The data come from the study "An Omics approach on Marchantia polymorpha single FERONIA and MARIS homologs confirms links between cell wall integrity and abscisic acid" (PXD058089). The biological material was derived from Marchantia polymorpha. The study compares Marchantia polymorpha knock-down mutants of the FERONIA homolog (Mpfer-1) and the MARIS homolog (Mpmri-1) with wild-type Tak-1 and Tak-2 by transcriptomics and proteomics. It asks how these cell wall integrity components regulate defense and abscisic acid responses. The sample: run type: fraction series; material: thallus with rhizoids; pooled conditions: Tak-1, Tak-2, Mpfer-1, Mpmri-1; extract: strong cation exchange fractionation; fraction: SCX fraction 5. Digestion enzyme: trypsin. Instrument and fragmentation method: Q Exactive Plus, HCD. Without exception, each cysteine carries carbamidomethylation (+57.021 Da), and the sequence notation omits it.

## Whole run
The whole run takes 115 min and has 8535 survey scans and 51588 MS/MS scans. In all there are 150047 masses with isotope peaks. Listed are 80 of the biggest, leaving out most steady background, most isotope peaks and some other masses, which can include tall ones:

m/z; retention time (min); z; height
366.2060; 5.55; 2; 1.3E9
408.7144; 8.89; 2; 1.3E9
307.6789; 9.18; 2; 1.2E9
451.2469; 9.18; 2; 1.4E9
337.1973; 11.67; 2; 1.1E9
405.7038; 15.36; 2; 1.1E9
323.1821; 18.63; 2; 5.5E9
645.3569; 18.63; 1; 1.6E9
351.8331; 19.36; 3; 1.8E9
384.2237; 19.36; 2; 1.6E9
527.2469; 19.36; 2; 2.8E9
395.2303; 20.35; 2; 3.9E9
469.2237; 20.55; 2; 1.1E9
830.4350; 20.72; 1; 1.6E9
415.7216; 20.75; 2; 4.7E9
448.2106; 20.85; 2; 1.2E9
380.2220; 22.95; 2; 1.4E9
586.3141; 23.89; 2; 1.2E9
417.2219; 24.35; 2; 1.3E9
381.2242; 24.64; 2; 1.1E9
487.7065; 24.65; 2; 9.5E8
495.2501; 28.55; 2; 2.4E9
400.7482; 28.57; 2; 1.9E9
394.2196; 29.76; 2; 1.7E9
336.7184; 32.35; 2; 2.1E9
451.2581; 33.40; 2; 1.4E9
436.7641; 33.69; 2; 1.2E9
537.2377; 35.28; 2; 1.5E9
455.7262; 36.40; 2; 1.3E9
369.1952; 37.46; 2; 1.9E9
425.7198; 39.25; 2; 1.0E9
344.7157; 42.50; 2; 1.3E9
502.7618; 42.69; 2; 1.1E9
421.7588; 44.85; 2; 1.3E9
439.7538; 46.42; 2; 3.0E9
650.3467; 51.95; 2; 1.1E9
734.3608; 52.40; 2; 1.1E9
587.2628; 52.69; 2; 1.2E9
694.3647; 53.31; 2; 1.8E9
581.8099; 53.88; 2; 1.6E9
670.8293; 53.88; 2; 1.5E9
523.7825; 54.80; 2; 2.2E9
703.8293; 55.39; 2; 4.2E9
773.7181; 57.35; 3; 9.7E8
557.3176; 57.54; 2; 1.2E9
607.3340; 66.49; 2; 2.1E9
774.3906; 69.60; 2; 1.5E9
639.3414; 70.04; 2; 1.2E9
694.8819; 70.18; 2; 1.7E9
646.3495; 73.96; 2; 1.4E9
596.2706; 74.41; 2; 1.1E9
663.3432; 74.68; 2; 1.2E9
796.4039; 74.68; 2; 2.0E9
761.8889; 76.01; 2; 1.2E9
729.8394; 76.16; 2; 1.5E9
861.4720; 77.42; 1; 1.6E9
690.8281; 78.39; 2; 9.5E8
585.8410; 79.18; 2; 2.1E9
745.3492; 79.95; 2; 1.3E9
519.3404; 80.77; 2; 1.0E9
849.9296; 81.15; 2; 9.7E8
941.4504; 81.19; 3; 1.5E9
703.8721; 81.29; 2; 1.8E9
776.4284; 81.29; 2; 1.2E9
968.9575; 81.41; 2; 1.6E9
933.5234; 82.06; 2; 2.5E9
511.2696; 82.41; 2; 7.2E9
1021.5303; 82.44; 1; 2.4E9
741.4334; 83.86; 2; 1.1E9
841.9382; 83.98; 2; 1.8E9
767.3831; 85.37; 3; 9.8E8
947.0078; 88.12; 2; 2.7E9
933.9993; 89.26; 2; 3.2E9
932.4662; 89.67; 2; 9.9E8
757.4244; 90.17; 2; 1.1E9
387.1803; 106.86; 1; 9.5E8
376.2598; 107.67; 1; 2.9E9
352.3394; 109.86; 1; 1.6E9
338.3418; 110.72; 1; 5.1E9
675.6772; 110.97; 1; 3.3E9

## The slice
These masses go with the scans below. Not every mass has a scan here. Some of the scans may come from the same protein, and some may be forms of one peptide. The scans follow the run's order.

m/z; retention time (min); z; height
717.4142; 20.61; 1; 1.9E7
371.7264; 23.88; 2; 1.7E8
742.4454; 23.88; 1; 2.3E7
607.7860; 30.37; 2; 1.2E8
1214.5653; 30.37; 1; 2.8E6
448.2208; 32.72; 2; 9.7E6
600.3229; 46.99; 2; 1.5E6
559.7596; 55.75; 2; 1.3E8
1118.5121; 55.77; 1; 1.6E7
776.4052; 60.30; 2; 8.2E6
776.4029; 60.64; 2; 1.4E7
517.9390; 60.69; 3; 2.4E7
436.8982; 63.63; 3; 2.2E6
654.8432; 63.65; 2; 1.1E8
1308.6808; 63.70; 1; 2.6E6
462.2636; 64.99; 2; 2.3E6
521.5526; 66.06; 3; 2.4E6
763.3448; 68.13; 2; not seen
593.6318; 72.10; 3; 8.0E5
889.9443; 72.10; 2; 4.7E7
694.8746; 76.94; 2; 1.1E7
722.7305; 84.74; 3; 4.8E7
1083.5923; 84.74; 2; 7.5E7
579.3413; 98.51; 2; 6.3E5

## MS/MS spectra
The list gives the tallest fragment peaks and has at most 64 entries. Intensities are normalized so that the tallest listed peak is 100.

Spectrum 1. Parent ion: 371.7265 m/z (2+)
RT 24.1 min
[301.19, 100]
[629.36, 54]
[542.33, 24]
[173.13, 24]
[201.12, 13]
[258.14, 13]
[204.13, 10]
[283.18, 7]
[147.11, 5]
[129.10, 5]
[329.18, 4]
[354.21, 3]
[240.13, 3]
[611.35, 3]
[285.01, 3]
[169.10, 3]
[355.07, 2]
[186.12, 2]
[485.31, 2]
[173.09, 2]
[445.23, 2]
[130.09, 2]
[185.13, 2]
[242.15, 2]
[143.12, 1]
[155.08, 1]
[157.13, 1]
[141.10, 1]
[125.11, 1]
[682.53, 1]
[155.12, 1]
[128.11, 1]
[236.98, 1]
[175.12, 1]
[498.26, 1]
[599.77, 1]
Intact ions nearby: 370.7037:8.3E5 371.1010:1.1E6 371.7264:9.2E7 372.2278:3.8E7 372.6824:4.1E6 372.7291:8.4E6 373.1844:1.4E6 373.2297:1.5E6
Ranking:
1) ISGLAPGK | 0.99
Identified fragments:
- y1, 147.11
- y2, 204.13
- y3, 301.19
- y5, 485.31
- y6, 542.33
- y7, 629.36
- b2, 201.12
- b3, 258.14
- y1-H2O, 129.10
- y1-NH3, 130.09
- y2-H2O, 186.12
- y3-H2O, 283.18
- y4-H2O, 354.21
- y7-H2O, 611.35
- b3-H2O, 240.13
- a2, 173.13
- internal AP-CO, 141.10
- internal PG, 155.08
- internal LA-CO, 157.13
- internal AP, 169.10
- internal LA, 185.13
- internal GLA, 242.15
- internal SGLA, 329.18

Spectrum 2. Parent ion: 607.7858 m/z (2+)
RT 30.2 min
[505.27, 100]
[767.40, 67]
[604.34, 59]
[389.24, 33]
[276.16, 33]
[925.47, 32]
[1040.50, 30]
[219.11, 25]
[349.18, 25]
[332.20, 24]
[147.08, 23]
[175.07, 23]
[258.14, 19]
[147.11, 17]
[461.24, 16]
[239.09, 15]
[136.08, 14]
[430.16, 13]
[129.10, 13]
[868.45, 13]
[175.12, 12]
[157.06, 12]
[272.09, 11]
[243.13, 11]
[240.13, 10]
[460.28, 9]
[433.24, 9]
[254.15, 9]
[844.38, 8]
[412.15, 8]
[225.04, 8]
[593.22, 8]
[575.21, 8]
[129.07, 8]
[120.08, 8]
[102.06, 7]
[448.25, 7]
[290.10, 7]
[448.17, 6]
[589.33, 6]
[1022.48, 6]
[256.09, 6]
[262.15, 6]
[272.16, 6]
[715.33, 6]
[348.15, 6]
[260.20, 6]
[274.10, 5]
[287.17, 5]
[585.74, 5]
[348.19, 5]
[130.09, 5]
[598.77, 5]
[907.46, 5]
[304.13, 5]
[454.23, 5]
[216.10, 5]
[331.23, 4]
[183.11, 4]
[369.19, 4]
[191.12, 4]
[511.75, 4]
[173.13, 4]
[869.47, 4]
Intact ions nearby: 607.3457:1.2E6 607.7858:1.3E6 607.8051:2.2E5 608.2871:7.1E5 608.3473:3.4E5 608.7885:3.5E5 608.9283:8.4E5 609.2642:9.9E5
Ranking:
1) SSDGTYVGVSSR | 0.99
Identified fragments:
- y1, 175.12
- y2, 262.15
- y3, 349.18
- y4, 448.25
- y5, 505.27
- y6, 604.34
- y7, 767.40
- y8, 868.45
- y9, 925.47
- y10, 1040.50
- b2, 175.07
- b3, 290.10
- b5, 448.17
- y9-H2O, 907.46
- y9-H2O 2+, 454.23
- y10-H2O, 1022.48
- y10-H2O 2+, 511.75
- b2-H2O, 157.06
- b3-H2O, 272.09
- b5-H2O, 430.16
- b6-H2O, 593.22
- a2, 147.08
- internal DGT-H2O, 256.09
- internal DGT, 274.10
- immonium Y, 136.08

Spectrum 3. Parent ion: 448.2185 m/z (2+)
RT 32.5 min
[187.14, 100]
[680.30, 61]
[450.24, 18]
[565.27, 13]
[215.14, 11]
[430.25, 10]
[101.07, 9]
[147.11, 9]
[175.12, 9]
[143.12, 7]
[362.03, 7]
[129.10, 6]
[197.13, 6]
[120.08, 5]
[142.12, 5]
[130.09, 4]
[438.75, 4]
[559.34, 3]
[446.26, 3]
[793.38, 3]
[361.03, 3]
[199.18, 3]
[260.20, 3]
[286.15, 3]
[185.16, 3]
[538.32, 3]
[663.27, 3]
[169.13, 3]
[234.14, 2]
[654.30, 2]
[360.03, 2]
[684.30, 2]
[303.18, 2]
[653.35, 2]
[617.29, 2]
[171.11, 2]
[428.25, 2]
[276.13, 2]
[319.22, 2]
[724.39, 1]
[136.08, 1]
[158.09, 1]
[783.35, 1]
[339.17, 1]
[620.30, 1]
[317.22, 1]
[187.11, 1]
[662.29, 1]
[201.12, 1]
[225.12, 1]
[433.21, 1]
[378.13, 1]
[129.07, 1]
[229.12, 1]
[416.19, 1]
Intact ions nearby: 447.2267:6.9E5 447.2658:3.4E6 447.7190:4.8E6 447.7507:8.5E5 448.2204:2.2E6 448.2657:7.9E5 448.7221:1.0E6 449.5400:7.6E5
Ranking: no reliable match

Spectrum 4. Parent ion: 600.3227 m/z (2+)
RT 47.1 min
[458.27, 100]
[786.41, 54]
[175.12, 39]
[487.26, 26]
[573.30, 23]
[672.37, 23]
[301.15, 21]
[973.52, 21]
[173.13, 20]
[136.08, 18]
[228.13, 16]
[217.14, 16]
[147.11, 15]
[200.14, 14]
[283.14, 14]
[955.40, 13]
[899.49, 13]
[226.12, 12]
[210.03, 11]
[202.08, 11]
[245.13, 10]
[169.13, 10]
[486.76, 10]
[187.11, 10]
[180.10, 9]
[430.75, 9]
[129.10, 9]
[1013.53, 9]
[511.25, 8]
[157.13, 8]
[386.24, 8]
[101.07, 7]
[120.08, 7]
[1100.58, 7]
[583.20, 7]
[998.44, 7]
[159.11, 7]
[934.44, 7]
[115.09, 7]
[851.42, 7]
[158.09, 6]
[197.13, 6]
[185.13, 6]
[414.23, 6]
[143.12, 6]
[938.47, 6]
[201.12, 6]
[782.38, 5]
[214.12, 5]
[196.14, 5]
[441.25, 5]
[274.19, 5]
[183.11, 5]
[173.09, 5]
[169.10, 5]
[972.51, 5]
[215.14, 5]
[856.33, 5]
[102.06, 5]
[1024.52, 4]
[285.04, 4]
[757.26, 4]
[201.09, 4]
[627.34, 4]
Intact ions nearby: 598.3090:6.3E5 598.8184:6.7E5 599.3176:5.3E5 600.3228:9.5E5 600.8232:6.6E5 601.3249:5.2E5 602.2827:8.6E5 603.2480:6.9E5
Ranking:
1) VSNLNVDPSVR | 0.99
Identified fragments:
- y1, 175.12
- y2, 274.19
- y4, 458.27
- y5, 573.30
- y6, 672.37
- y7, 786.41
- y8, 899.49
- y9, 1013.53
- y10, 1100.58
- b2, 187.11
- b3, 301.15
- b4, 414.23
- b6, 627.34
- y1-NH3, 158.09
- y4-NH3, 441.25
- b2-H2O, 169.10
- b3-H2O, 283.14
- b5-NH3, 511.25
- a2, 159.11
- a4, 386.24
- internal NL-CO, 200.14
- internal SN, 202.08
- internal NV, 214.12
- internal NL, 228.13

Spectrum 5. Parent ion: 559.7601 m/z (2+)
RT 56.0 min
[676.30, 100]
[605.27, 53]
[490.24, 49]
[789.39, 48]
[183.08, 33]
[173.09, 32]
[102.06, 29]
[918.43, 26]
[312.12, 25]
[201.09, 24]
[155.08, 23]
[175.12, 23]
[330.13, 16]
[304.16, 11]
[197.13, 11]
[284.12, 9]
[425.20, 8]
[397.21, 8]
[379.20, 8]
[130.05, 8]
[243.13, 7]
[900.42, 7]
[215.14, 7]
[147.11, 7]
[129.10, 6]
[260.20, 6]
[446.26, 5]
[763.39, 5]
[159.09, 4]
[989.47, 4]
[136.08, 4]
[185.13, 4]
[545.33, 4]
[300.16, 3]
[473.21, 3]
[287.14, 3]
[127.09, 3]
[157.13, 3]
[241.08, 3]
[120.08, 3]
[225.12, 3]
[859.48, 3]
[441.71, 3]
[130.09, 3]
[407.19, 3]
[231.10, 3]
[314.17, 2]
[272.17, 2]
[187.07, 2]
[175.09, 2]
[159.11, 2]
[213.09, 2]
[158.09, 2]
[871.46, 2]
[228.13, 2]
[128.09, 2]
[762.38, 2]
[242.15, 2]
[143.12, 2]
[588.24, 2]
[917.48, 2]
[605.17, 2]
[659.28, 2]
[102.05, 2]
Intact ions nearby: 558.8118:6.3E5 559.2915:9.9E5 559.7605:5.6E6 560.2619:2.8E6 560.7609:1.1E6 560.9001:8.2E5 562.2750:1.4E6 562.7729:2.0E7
Ranking:
1) EAELADWER | 0.99
Identified fragments:
- y1, 175.12
- y2, 304.16
- y3, 490.24
- y4, 605.27
- y5, 676.30
- y6, 789.39
- y7, 918.43
- y8, 989.47
- b2, 201.09
- b3, 330.13
- y1-NH3, 158.09
- y2-NH3, 287.14
- y3-NH3, 473.21
- y4-NH3, 588.24
- y5-NH3, 659.28
- y7-H2O, 900.42
- b2-H2O, 183.08
- b3-H2O, 312.12
- b4-H2O, 425.20
- a1, 102.06
- a2, 173.09
- internal LA-CO, 157.13
- internal LA, 185.13
- internal AD, 187.07
- internal EL-CO, 215.14
- internal EL-H2O, 225.12
- internal EL, 243.13
- internal LAD, 300.16
- internal AEL, 314.17
- immonium W, 159.09

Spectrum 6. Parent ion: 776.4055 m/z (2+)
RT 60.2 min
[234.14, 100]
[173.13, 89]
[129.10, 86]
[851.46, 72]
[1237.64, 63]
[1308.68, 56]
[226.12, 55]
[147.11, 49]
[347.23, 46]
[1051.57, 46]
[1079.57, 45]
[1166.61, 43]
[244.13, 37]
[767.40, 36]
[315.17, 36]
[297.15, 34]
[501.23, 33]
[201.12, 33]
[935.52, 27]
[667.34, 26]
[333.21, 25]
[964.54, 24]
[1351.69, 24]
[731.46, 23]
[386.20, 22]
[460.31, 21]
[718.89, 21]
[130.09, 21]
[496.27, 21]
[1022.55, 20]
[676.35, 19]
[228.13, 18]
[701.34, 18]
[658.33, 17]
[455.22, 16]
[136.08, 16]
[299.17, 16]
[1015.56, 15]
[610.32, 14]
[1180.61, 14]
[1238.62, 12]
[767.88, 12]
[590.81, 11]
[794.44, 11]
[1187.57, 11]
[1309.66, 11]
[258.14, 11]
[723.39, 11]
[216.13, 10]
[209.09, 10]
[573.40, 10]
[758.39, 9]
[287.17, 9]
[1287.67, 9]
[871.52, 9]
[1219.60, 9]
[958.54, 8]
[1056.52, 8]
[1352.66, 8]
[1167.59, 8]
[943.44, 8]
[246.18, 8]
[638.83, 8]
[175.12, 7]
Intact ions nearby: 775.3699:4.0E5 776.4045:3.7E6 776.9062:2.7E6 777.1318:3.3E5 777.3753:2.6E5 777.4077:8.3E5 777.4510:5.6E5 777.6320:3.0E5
Ranking:
1) DKAADSIGANLYSVK | 0.99
Identified fragments:
- y1, 147.11
- y2, 246.18
- y3, 333.21
- y4, 496.27
- y7, 794.44
- y8, 851.46
- y9, 964.54
- y10, 1051.57
- y11, 1166.61
- y12, 1237.64
- y13, 1308.68
- y14 2+, 718.89
- b2, 244.13
- b3, 315.17
- b4, 386.20
- b5, 501.23
- b7, 701.34
- b10, 943.44
- b11, 1056.52
- b12, 1219.60
- y1-H2O, 129.10
- y1-NH3, 130.09
- y12-H2O 2+, 610.32
- b2-H2O, 226.12
- b3-H2O, 297.15
- a2, 216.13
- a3, 287.17
- parent-H2O 2+, 767.40
- parent-NH3 2+, 767.88
- internal SI-CO, 173.13
- internal SI, 201.12
- internal NL, 228.13
- internal SIG, 258.14
- internal ANL, 299.17
- immonium Y, 136.08

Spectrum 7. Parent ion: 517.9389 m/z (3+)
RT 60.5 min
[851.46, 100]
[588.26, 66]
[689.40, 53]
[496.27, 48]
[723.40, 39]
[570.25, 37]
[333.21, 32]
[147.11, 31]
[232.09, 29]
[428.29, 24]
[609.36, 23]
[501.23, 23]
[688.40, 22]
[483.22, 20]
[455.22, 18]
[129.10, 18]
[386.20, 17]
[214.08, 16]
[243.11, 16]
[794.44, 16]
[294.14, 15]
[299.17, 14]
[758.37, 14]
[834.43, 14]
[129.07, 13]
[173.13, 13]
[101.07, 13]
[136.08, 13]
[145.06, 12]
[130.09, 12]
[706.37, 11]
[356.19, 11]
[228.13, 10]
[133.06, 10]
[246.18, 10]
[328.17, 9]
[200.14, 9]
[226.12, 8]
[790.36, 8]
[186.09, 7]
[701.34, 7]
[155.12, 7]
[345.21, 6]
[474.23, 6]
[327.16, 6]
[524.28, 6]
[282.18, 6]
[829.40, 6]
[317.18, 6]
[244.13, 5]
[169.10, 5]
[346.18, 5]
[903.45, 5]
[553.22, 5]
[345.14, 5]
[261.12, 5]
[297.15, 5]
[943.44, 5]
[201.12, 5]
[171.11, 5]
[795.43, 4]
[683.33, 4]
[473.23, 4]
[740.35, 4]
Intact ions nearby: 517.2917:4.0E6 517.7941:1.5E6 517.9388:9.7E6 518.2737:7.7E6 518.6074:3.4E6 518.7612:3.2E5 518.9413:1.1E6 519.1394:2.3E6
Same neutral mass as scan 6, at another charge and at about the same time. The peaks in common include that scan's b7, b10, y1, y2, y3, y4, y7 and y8.
Ranking:
1) DKAADSIGANLYSVK | 0.99
Identified fragments:
- y1, 147.11
- y2, 246.18
- y3, 333.21
- y4, 496.27
- y5, 609.36
- y6, 723.40
- y7, 794.44
- y8, 851.46
- b2, 244.13
- b4, 386.20
- b5, 501.23
- b6, 588.26
- b7, 701.34
- b8, 758.37
- b9, 829.40
- b10, 943.44
- y1-H2O, 129.10
- y1-NH3, 130.09
- y6-NH3, 706.37
- y8-NH3, 834.43
- b2-H2O, 226.12
- b3-H2O, 297.15
- b5-H2O, 483.22
- b6-H2O, 570.25
- b7-H2O, 683.33
- b8-H2O, 740.35
- a5, 473.23
- internal GA-CO, 101.07
- internal GA, 129.07
- internal IG, 171.11
- internal SI-CO, 173.13
- internal AN, 186.09
- internal KA, 200.14
- internal SI, 201.12
- internal NL, 228.13
- internal GAN, 243.11
- internal ANL, 299.17
- internal AADS, 345.14
- internal IGAN, 356.19
- immonium Y, 136.08

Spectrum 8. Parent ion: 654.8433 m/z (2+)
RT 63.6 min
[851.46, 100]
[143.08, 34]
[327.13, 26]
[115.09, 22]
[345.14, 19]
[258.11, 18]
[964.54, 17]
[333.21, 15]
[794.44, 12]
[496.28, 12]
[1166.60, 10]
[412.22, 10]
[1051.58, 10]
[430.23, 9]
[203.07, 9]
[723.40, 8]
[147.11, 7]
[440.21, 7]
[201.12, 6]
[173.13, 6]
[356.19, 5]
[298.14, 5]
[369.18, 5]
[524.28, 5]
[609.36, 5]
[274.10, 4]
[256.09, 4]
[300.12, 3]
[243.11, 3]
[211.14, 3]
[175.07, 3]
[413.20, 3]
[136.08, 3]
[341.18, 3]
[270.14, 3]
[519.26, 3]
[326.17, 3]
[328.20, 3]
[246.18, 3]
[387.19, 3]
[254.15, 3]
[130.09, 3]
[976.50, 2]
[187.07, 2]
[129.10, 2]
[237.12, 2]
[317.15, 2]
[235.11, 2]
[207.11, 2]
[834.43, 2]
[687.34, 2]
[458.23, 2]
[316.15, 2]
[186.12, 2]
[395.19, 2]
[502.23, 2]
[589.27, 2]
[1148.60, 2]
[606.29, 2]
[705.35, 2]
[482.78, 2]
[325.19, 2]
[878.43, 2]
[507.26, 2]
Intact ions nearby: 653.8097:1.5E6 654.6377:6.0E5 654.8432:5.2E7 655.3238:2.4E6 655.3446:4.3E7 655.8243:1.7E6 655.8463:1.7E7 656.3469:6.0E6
Relative to scan 7, the neutral mass is about 243.12 Da lighter. Recurring here: scan 7's y1, y2, y3, y4, y5, y6, y7 and y8. Shifted by that mass: that scan's b4 to 143.08 (b2 here), b5 to 258.11 (b3 here), b6 to 345.14 (b4 here), b7 to 458.23 (b5 here).
Ranking:
1) AADSIGANLYSVK | 0.99
Identified fragments:
- y1, 147.11
- y2, 246.18
- y3, 333.21
- y4, 496.28
- y5, 609.36
- y6, 723.40
- y7, 794.44
- y8, 851.46
- y9, 964.54
- y9 2+, 482.78
- y10, 1051.58
- y11, 1166.60
- b2, 143.08
- b3, 258.11
- b4, 345.14
- b5, 458.23
- y1-H2O, 129.10
- y1-NH3, 130.09
- y8-NH3, 834.43
- y11-H2O, 1148.60
- b4-H2O, 327.13
- b5-H2O, 440.21
- a2, 115.09
- a4, 317.15
- a5, 430.23
- internal SI-CO, 173.13
- internal DS-CO, 175.07
- internal AD, 187.07
- internal SI, 201.12
- internal DS, 203.07
- internal GAN, 243.11
- internal ADS-H2O, 256.09
- internal ADS, 274.10
- internal DSI-H2O, 298.14
- internal DSI, 316.15
- internal IGAN, 356.19
- internal ADSI, 387.19
- immonium Y, 136.08

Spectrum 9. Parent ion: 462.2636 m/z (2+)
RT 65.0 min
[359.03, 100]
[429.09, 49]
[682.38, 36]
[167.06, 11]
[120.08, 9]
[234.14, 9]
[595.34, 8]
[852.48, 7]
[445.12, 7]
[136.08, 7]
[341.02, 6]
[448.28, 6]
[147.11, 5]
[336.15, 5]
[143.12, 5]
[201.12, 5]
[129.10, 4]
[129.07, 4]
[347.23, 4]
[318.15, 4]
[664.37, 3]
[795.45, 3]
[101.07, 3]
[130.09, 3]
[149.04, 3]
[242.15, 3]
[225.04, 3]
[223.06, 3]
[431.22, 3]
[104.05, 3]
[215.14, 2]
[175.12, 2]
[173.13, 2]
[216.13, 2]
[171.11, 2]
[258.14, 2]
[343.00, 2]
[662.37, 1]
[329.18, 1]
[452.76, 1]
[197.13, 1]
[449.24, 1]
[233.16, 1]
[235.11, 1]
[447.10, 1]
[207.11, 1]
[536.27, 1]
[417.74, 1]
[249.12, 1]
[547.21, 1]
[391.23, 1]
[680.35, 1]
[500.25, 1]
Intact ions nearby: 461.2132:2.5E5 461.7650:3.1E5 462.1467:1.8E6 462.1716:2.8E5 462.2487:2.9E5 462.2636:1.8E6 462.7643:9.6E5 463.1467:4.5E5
Ranking:
1) AGISFTLSK | 0.99
Identified fragments:
- y1, 147.11
- y2, 234.14
- y3, 347.23
- y4, 448.28
- y5, 595.34
- y6, 682.38
- y7, 795.45
- y8, 852.48
- b2, 129.07
- b3, 242.15
- b4, 329.18
- y1-H2O, 129.10
- y1-NH3, 130.09
- y2-H2O, 216.13
- y6-H2O, 664.37
- y8-H2O 2+, 417.74
- a2, 101.07
- internal GIS, 258.14
- internal SFT-H2O, 318.15
- internal SFT, 336.15
- internal ISFT, 449.24
- immonium F, 120.08

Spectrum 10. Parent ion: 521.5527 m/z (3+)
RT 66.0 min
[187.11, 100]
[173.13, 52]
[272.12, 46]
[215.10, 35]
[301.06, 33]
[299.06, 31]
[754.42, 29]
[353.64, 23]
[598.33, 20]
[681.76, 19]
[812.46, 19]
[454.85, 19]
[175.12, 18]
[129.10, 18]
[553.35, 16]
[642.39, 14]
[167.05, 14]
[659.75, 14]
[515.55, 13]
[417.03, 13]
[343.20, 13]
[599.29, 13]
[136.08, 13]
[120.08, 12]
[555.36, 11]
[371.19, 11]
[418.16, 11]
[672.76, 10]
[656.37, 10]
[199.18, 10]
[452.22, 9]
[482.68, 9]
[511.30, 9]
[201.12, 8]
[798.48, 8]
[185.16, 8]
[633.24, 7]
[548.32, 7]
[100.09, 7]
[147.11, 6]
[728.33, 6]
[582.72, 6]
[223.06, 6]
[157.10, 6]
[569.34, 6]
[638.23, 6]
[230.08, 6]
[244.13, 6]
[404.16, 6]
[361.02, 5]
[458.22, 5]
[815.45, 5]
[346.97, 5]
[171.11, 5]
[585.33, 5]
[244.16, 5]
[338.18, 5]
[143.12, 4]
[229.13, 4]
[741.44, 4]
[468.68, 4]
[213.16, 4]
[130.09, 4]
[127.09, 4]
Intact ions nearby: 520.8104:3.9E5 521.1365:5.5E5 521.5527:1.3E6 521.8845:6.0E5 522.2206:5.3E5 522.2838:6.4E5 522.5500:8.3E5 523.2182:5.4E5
Ranking:
1) SIPTGPDEEFNYR + a calcium ion in place of two protons (+37.947 Da) (site open) | 0.75
Identified fragments:
- y1, 175.12
- y2, 338.18
- y3, 452.22
- y4, 599.29
- y5, 728.33
- y9 2+, 582.72
- y10 2+, 633.24
- y11 2+, 681.76
- y11 3+, 454.85
- b2, 201.12
- y11-H2O 2+, 672.76
- a2, 173.13
- parent-H2O 3+, 515.55
- immonium F, 120.08
- immonium Y, 136.08

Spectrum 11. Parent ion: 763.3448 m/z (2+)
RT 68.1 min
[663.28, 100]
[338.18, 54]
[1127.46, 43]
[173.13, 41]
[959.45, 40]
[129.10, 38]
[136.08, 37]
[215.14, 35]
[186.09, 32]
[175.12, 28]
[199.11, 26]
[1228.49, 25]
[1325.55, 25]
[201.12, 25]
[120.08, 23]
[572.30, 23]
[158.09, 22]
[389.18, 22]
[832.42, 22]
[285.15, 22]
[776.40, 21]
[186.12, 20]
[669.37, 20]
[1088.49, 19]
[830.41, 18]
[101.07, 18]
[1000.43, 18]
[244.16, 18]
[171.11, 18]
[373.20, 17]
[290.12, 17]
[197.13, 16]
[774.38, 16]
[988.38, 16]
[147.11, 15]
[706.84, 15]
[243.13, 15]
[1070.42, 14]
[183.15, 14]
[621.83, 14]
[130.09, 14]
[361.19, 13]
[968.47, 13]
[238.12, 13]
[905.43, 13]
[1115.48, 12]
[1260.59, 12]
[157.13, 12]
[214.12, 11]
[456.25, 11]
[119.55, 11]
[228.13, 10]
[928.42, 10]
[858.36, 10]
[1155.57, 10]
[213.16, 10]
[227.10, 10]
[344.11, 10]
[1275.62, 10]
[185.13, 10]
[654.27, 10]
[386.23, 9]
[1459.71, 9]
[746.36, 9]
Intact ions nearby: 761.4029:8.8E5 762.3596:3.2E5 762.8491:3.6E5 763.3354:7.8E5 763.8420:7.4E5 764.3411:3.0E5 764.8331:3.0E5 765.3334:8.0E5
Ranking:
1) SIPTGPDEEFN[Deamidated]YR | 0.98
Identified fragments:
- y1, 175.12
- y2, 338.18
- y6, 858.36
- y9, 1127.46
- y10, 1228.49
- y11, 1325.55
- y11 2+, 663.28
- b2, 201.12
- y1-NH3, 158.09
- y11-H2O 2+, 654.27
- a2, 173.13
- immonium F, 120.08
- immonium Y, 136.08

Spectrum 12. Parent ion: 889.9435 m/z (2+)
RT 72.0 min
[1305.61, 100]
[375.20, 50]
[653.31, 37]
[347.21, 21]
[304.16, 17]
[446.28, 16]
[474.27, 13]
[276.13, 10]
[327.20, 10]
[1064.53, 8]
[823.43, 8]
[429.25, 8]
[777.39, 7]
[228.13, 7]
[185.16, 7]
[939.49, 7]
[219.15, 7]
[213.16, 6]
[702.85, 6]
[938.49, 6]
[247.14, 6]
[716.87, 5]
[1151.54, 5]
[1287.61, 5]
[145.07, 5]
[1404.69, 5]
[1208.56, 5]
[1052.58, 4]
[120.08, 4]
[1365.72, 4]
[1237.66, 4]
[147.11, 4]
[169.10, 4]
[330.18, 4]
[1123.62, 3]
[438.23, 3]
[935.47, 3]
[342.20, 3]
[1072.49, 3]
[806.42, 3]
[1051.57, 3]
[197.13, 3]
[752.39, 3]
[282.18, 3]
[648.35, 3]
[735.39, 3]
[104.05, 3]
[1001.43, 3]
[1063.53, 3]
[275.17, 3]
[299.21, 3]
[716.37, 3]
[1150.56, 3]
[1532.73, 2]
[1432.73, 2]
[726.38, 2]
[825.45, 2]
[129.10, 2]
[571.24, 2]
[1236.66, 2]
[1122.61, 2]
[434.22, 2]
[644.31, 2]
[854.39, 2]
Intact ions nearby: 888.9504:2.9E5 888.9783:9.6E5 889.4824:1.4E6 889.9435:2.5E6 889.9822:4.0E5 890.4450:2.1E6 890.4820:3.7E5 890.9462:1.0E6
Ranking:
1) VFGAVPGSEEASTLEASK | 0.99
Identified fragments:
- y1, 147.11
- y4, 434.22
- y6, 648.35
- y7, 735.39
- y8, 806.42
- y9, 935.47
- y10, 1064.53
- y11, 1151.54
- y12, 1208.56
- y13, 1305.61
- y13 2+, 653.31
- y14, 1404.69
- y14 2+, 702.85
- y16, 1532.73
- b2, 247.14
- b3, 304.16
- b4, 375.20
- b5, 474.27
- y1-H2O, 129.10
- y13-H2O, 1287.61
- y13-H2O 2+, 644.31
- a2, 219.15
- a4, 347.21
- a5, 446.28
- internal VP, 197.13
- internal GAV, 228.13
- internal FGA, 276.13
- internal PGSEEA, 571.24
- immonium F, 120.08

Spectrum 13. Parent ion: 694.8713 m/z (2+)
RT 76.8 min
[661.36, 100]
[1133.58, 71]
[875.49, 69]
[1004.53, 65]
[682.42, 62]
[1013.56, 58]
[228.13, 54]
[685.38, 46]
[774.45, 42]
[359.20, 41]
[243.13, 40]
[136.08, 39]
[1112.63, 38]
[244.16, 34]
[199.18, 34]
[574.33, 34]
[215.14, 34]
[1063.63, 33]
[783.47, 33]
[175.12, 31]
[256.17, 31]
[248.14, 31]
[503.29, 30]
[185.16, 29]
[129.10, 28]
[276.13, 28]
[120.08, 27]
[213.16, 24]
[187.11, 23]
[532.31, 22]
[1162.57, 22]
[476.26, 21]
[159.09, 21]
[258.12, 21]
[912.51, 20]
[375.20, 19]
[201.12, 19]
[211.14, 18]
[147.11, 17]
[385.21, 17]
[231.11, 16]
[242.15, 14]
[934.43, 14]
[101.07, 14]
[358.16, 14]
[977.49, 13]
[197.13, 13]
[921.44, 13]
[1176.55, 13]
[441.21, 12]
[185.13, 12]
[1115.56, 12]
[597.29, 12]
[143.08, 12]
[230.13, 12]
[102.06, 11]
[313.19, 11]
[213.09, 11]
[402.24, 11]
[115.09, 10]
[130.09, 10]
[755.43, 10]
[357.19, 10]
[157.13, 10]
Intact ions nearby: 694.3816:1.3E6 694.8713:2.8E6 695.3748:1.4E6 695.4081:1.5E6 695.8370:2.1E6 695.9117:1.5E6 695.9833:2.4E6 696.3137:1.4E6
Ranking:
1) AAIEETLSATLNR | 0.99
Identified fragments:
- y1, 175.12
- y3, 402.24
- y4, 503.29
- y5, 574.33
- y6, 661.36
- y7, 774.45
- y8, 875.49
- y9, 1004.53
- y10, 1133.58
- b2, 143.08
- b3, 256.17
- b4, 385.21
- y10-H2O, 1115.56
- b6-H2O, 597.29
- a2, 115.09
- immonium E, 102.06

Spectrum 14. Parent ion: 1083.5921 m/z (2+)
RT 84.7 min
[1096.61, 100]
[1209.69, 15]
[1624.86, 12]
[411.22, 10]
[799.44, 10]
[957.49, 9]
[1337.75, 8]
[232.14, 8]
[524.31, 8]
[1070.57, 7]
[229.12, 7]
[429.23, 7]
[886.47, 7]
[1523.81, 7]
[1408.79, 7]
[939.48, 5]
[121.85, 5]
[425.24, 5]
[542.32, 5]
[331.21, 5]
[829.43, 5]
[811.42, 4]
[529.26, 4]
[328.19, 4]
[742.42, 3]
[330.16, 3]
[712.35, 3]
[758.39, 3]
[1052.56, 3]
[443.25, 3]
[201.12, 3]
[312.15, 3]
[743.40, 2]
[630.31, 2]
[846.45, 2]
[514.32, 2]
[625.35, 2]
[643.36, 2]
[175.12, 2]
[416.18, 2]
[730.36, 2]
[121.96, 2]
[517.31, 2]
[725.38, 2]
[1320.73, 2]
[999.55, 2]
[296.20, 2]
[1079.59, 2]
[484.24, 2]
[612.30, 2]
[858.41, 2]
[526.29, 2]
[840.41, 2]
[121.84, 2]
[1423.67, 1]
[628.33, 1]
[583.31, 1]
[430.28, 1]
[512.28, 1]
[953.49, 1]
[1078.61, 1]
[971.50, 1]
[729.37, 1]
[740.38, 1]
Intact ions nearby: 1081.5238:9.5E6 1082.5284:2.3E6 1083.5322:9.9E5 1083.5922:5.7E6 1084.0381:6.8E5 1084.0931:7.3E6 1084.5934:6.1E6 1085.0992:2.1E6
Ranking:
1) VEVTITDAQIPLSGPQSVVGR | 0.99
Identified fragments:
- y1, 175.12
- y2, 232.14
- y3, 331.21
- y5, 517.31
- y7, 742.42
- y8, 799.44
- y9, 886.47
- y10, 999.55
- y11, 1096.61
- y12, 1209.69
- y13, 1337.75
- y14, 1408.79
- y15, 1523.81
- y16, 1624.86
- b2, 229.12
- b3, 328.19
- b4, 429.23
- b5, 542.32
- b6, 643.36
- b7, 758.39
- b8, 829.43
- b9, 957.49
- b10, 1070.57
- y11-H2O, 1078.61
- y11-NH3, 1079.59
- y13-NH3, 1320.73
- b4-H2O, 411.22
- b5-H2O, 524.31
- b6-H2O, 625.35
- b7-H2O, 740.38
- b8-H2O, 811.42
- b9-H2O, 939.48
- b10-H2O, 1052.56
- a2, 201.12
- a5, 514.32
- internal EVT-H2O, 312.15
- internal EVT, 330.16
- internal TDAQ, 416.18
- internal EVTI, 443.25

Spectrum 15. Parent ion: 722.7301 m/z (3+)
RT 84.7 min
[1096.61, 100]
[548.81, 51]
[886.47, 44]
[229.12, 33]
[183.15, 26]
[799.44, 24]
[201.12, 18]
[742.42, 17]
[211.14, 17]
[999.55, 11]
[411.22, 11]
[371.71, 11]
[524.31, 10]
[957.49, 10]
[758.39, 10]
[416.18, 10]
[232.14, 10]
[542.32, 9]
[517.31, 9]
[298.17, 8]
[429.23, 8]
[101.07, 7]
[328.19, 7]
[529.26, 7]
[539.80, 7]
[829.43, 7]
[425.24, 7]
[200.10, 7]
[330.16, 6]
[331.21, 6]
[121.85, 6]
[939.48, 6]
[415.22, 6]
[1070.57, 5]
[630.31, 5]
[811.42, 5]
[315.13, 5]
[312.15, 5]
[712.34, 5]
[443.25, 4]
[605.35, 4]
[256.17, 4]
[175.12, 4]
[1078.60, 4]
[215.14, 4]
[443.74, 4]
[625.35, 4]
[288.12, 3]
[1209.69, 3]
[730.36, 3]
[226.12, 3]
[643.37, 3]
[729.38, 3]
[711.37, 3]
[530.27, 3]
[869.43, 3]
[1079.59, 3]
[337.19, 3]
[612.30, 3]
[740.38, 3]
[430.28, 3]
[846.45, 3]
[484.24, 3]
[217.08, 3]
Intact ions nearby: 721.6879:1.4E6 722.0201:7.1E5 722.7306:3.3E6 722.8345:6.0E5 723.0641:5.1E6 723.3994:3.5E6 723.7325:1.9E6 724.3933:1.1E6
The same neutral mass as scan 14, in a different charge state and at about the same time. Shared peaks include scan 14's y3, y5, y7, y8, y9, y10, y11 and y12.
Ranking:
1) VEVTITDAQIPLSGPQSVVGR | 0.99
Identified fragments:
- y1, 175.12
- y2, 232.14
- y3, 331.21
- y4, 430.28
- y5, 517.31
- y7, 742.42
- y7 2+, 371.71
- y8, 799.44
- y9, 886.47
- y9 2+, 443.74
- y10, 999.55
- y11, 1096.61
- y11 2+, 548.81
- y12, 1209.69
- y12 2+, 605.35
- b2, 229.12
- b3, 328.19
- b4, 429.23
- b5, 542.32
- b6, 643.37
- b7, 758.39
- b8, 829.43
- b9, 957.49
- b10, 1070.57
- y11-H2O, 1078.60
- y11-NH3, 1079.59
- y11-H2O 2+, 539.80
- b4-H2O, 411.22
- b5-H2O, 524.31
- b6-H2O, 625.35
- b7-H2O, 740.38
- b8-H2O, 811.42
- b9-H2O, 939.48
- a2, 201.12
- internal IP-CO, 183.15
- internal AQ, 200.10
- internal IP, 211.14
- internal TI, 215.14
- internal TD, 217.08
- internal PQ, 226.12
- internal VVG, 256.17
- internal TDA, 288.12
- internal PLS, 298.17
- internal EVT-H2O, 312.15
- internal DAQ, 315.13
- internal EVT, 330.16
- internal TDAQ, 416.18
- internal EVTI, 443.25
- immonium Q, 101.07

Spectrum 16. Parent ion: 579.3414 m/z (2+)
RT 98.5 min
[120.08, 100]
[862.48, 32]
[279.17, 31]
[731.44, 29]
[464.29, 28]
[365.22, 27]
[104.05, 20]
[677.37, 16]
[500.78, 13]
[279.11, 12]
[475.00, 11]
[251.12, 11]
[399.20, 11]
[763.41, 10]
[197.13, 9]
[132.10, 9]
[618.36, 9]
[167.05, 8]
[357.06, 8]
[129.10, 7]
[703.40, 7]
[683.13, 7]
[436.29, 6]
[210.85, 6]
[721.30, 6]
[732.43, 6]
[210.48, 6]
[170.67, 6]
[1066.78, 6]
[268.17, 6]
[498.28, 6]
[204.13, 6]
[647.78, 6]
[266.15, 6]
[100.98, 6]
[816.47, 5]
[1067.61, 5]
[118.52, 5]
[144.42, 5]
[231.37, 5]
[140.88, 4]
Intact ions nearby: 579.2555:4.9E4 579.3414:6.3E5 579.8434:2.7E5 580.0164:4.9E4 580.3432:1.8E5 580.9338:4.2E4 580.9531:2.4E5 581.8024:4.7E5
Ranking: none found

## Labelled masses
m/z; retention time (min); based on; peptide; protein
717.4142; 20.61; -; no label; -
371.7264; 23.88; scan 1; ISGLAPGK; Superoxide dismutase [Cu-Zn] (A0A176W6N8)
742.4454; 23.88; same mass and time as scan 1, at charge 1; ISGLAPGK; Superoxide dismutase [Cu-Zn] (A0A176W6N8)
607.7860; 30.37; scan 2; SSDGTYVGVSSR; Photosynthesis system II assembly factor Ycf48/Hcf136-like domain-containing protein (A0A176WI58)
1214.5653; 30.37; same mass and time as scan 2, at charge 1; SSDGTYVGVSSR; Photosynthesis system II assembly factor Ycf48/Hcf136-like domain-containing protein (A0A176WI58)
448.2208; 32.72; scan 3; no label; -
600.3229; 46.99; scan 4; VSNLNVDPSVR; Serine/threonine-protein phosphatase 2A 55 kDa regulatory subunit B (A0A176WPA0)
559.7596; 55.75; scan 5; EAELADWER; Photosynthesis system II assembly factor Ycf48/Hcf136-like domain-containing protein (A0A176WI58)
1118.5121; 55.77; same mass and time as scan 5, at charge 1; EAELADWER; Photosynthesis system II assembly factor Ycf48/Hcf136-like domain-containing protein (A0A176WI58)
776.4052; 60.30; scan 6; DKAADSIGANLYSVK; Photosynthesis system II assembly factor Ycf48/Hcf136-like domain-containing protein (A0A176WI58)
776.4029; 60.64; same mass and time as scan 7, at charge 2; DKAADSIGANLYSVK; Photosynthesis system II assembly factor Ycf48/Hcf136-like domain-containing protein (A0A176WI58)
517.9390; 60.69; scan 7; DKAADSIGANLYSVK; Photosynthesis system II assembly factor Ycf48/Hcf136-like domain-containing protein (A0A176WI58)
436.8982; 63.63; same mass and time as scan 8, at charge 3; AADSIGANLYSVK; Photosynthesis system II assembly factor Ycf48/Hcf136-like domain-containing protein (A0A176WI58)
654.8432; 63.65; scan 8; AADSIGANLYSVK; Photosynthesis system II assembly factor Ycf48/Hcf136-like domain-containing protein (A0A176WI58)
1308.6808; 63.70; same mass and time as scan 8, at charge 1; AADSIGANLYSVK; Photosynthesis system II assembly factor Ycf48/Hcf136-like domain-containing protein (A0A176WI58)
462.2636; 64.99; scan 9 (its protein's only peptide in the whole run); AGISFTLSK; VOC domain-containing protein (A0AAF6B9P9) (rests on one peptide)
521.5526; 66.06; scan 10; SIPTGPDEEFNYR, carrying a calcium ion in place of two protons (+37.947 Da) at an undetermined site (uncertain); Photosynthesis system II assembly factor Ycf48/Hcf136-like domain-containing protein (A0A176WI58), if the peptide is right
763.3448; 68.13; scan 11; SIPTGPDEEFN[Deamidated]YR; Photosynthesis system II assembly factor Ycf48/Hcf136-like domain-containing protein (A0A176WI58)
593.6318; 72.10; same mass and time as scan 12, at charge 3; VFGAVPGSEEASTLEASK; Serine/threonine-protein phosphatase 2A 55 kDa regulatory subunit B (A0A176WPA0)
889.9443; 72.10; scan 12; VFGAVPGSEEASTLEASK; Serine/threonine-protein phosphatase 2A 55 kDa regulatory subunit B (A0A176WPA0)
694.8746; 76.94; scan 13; AAIEETLSATLNR; Photosynthesis system II assembly factor Ycf48/Hcf136-like domain-containing protein (A0A176WI58)
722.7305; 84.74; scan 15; VEVTITDAQIPLSGPQSVVGR; Superoxide dismutase [Cu-Zn] (A0A176W6N8)
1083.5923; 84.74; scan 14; VEVTITDAQIPLSGPQSVVGR; Superoxide dismutase [Cu-Zn] (A0A176W6N8)
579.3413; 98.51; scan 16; no label; -

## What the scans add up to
- Scans 1, 14 and 15: 2 peptides of Superoxide dismutase [Cu-Zn] (AXG93_1335s1460, A0A176W6N8). These scans cover residues 38-45 and 98-118 of its 177 residues.
- Scans 2, 5, 6, 7, 8, 11 and 13: 6 peptides of Photosynthesis system II assembly factor Ycf48/Hcf136-like domain-containing protein (AXG93_2278s1110, A0A176WI58). These scans cover residues 112-120, 167-179, 254-266, 288-299 and 401-415 of its 436 residues. Scan 10 may belong here too.
- Scans 4 and 12: 2 peptides of Serine/threonine-protein phosphatase 2A 55 kDa regulatory subunit B (AXG93_1054s1300, A0A176WPA0). These scans cover residues 155-165 and 431-448 of its 522 residues.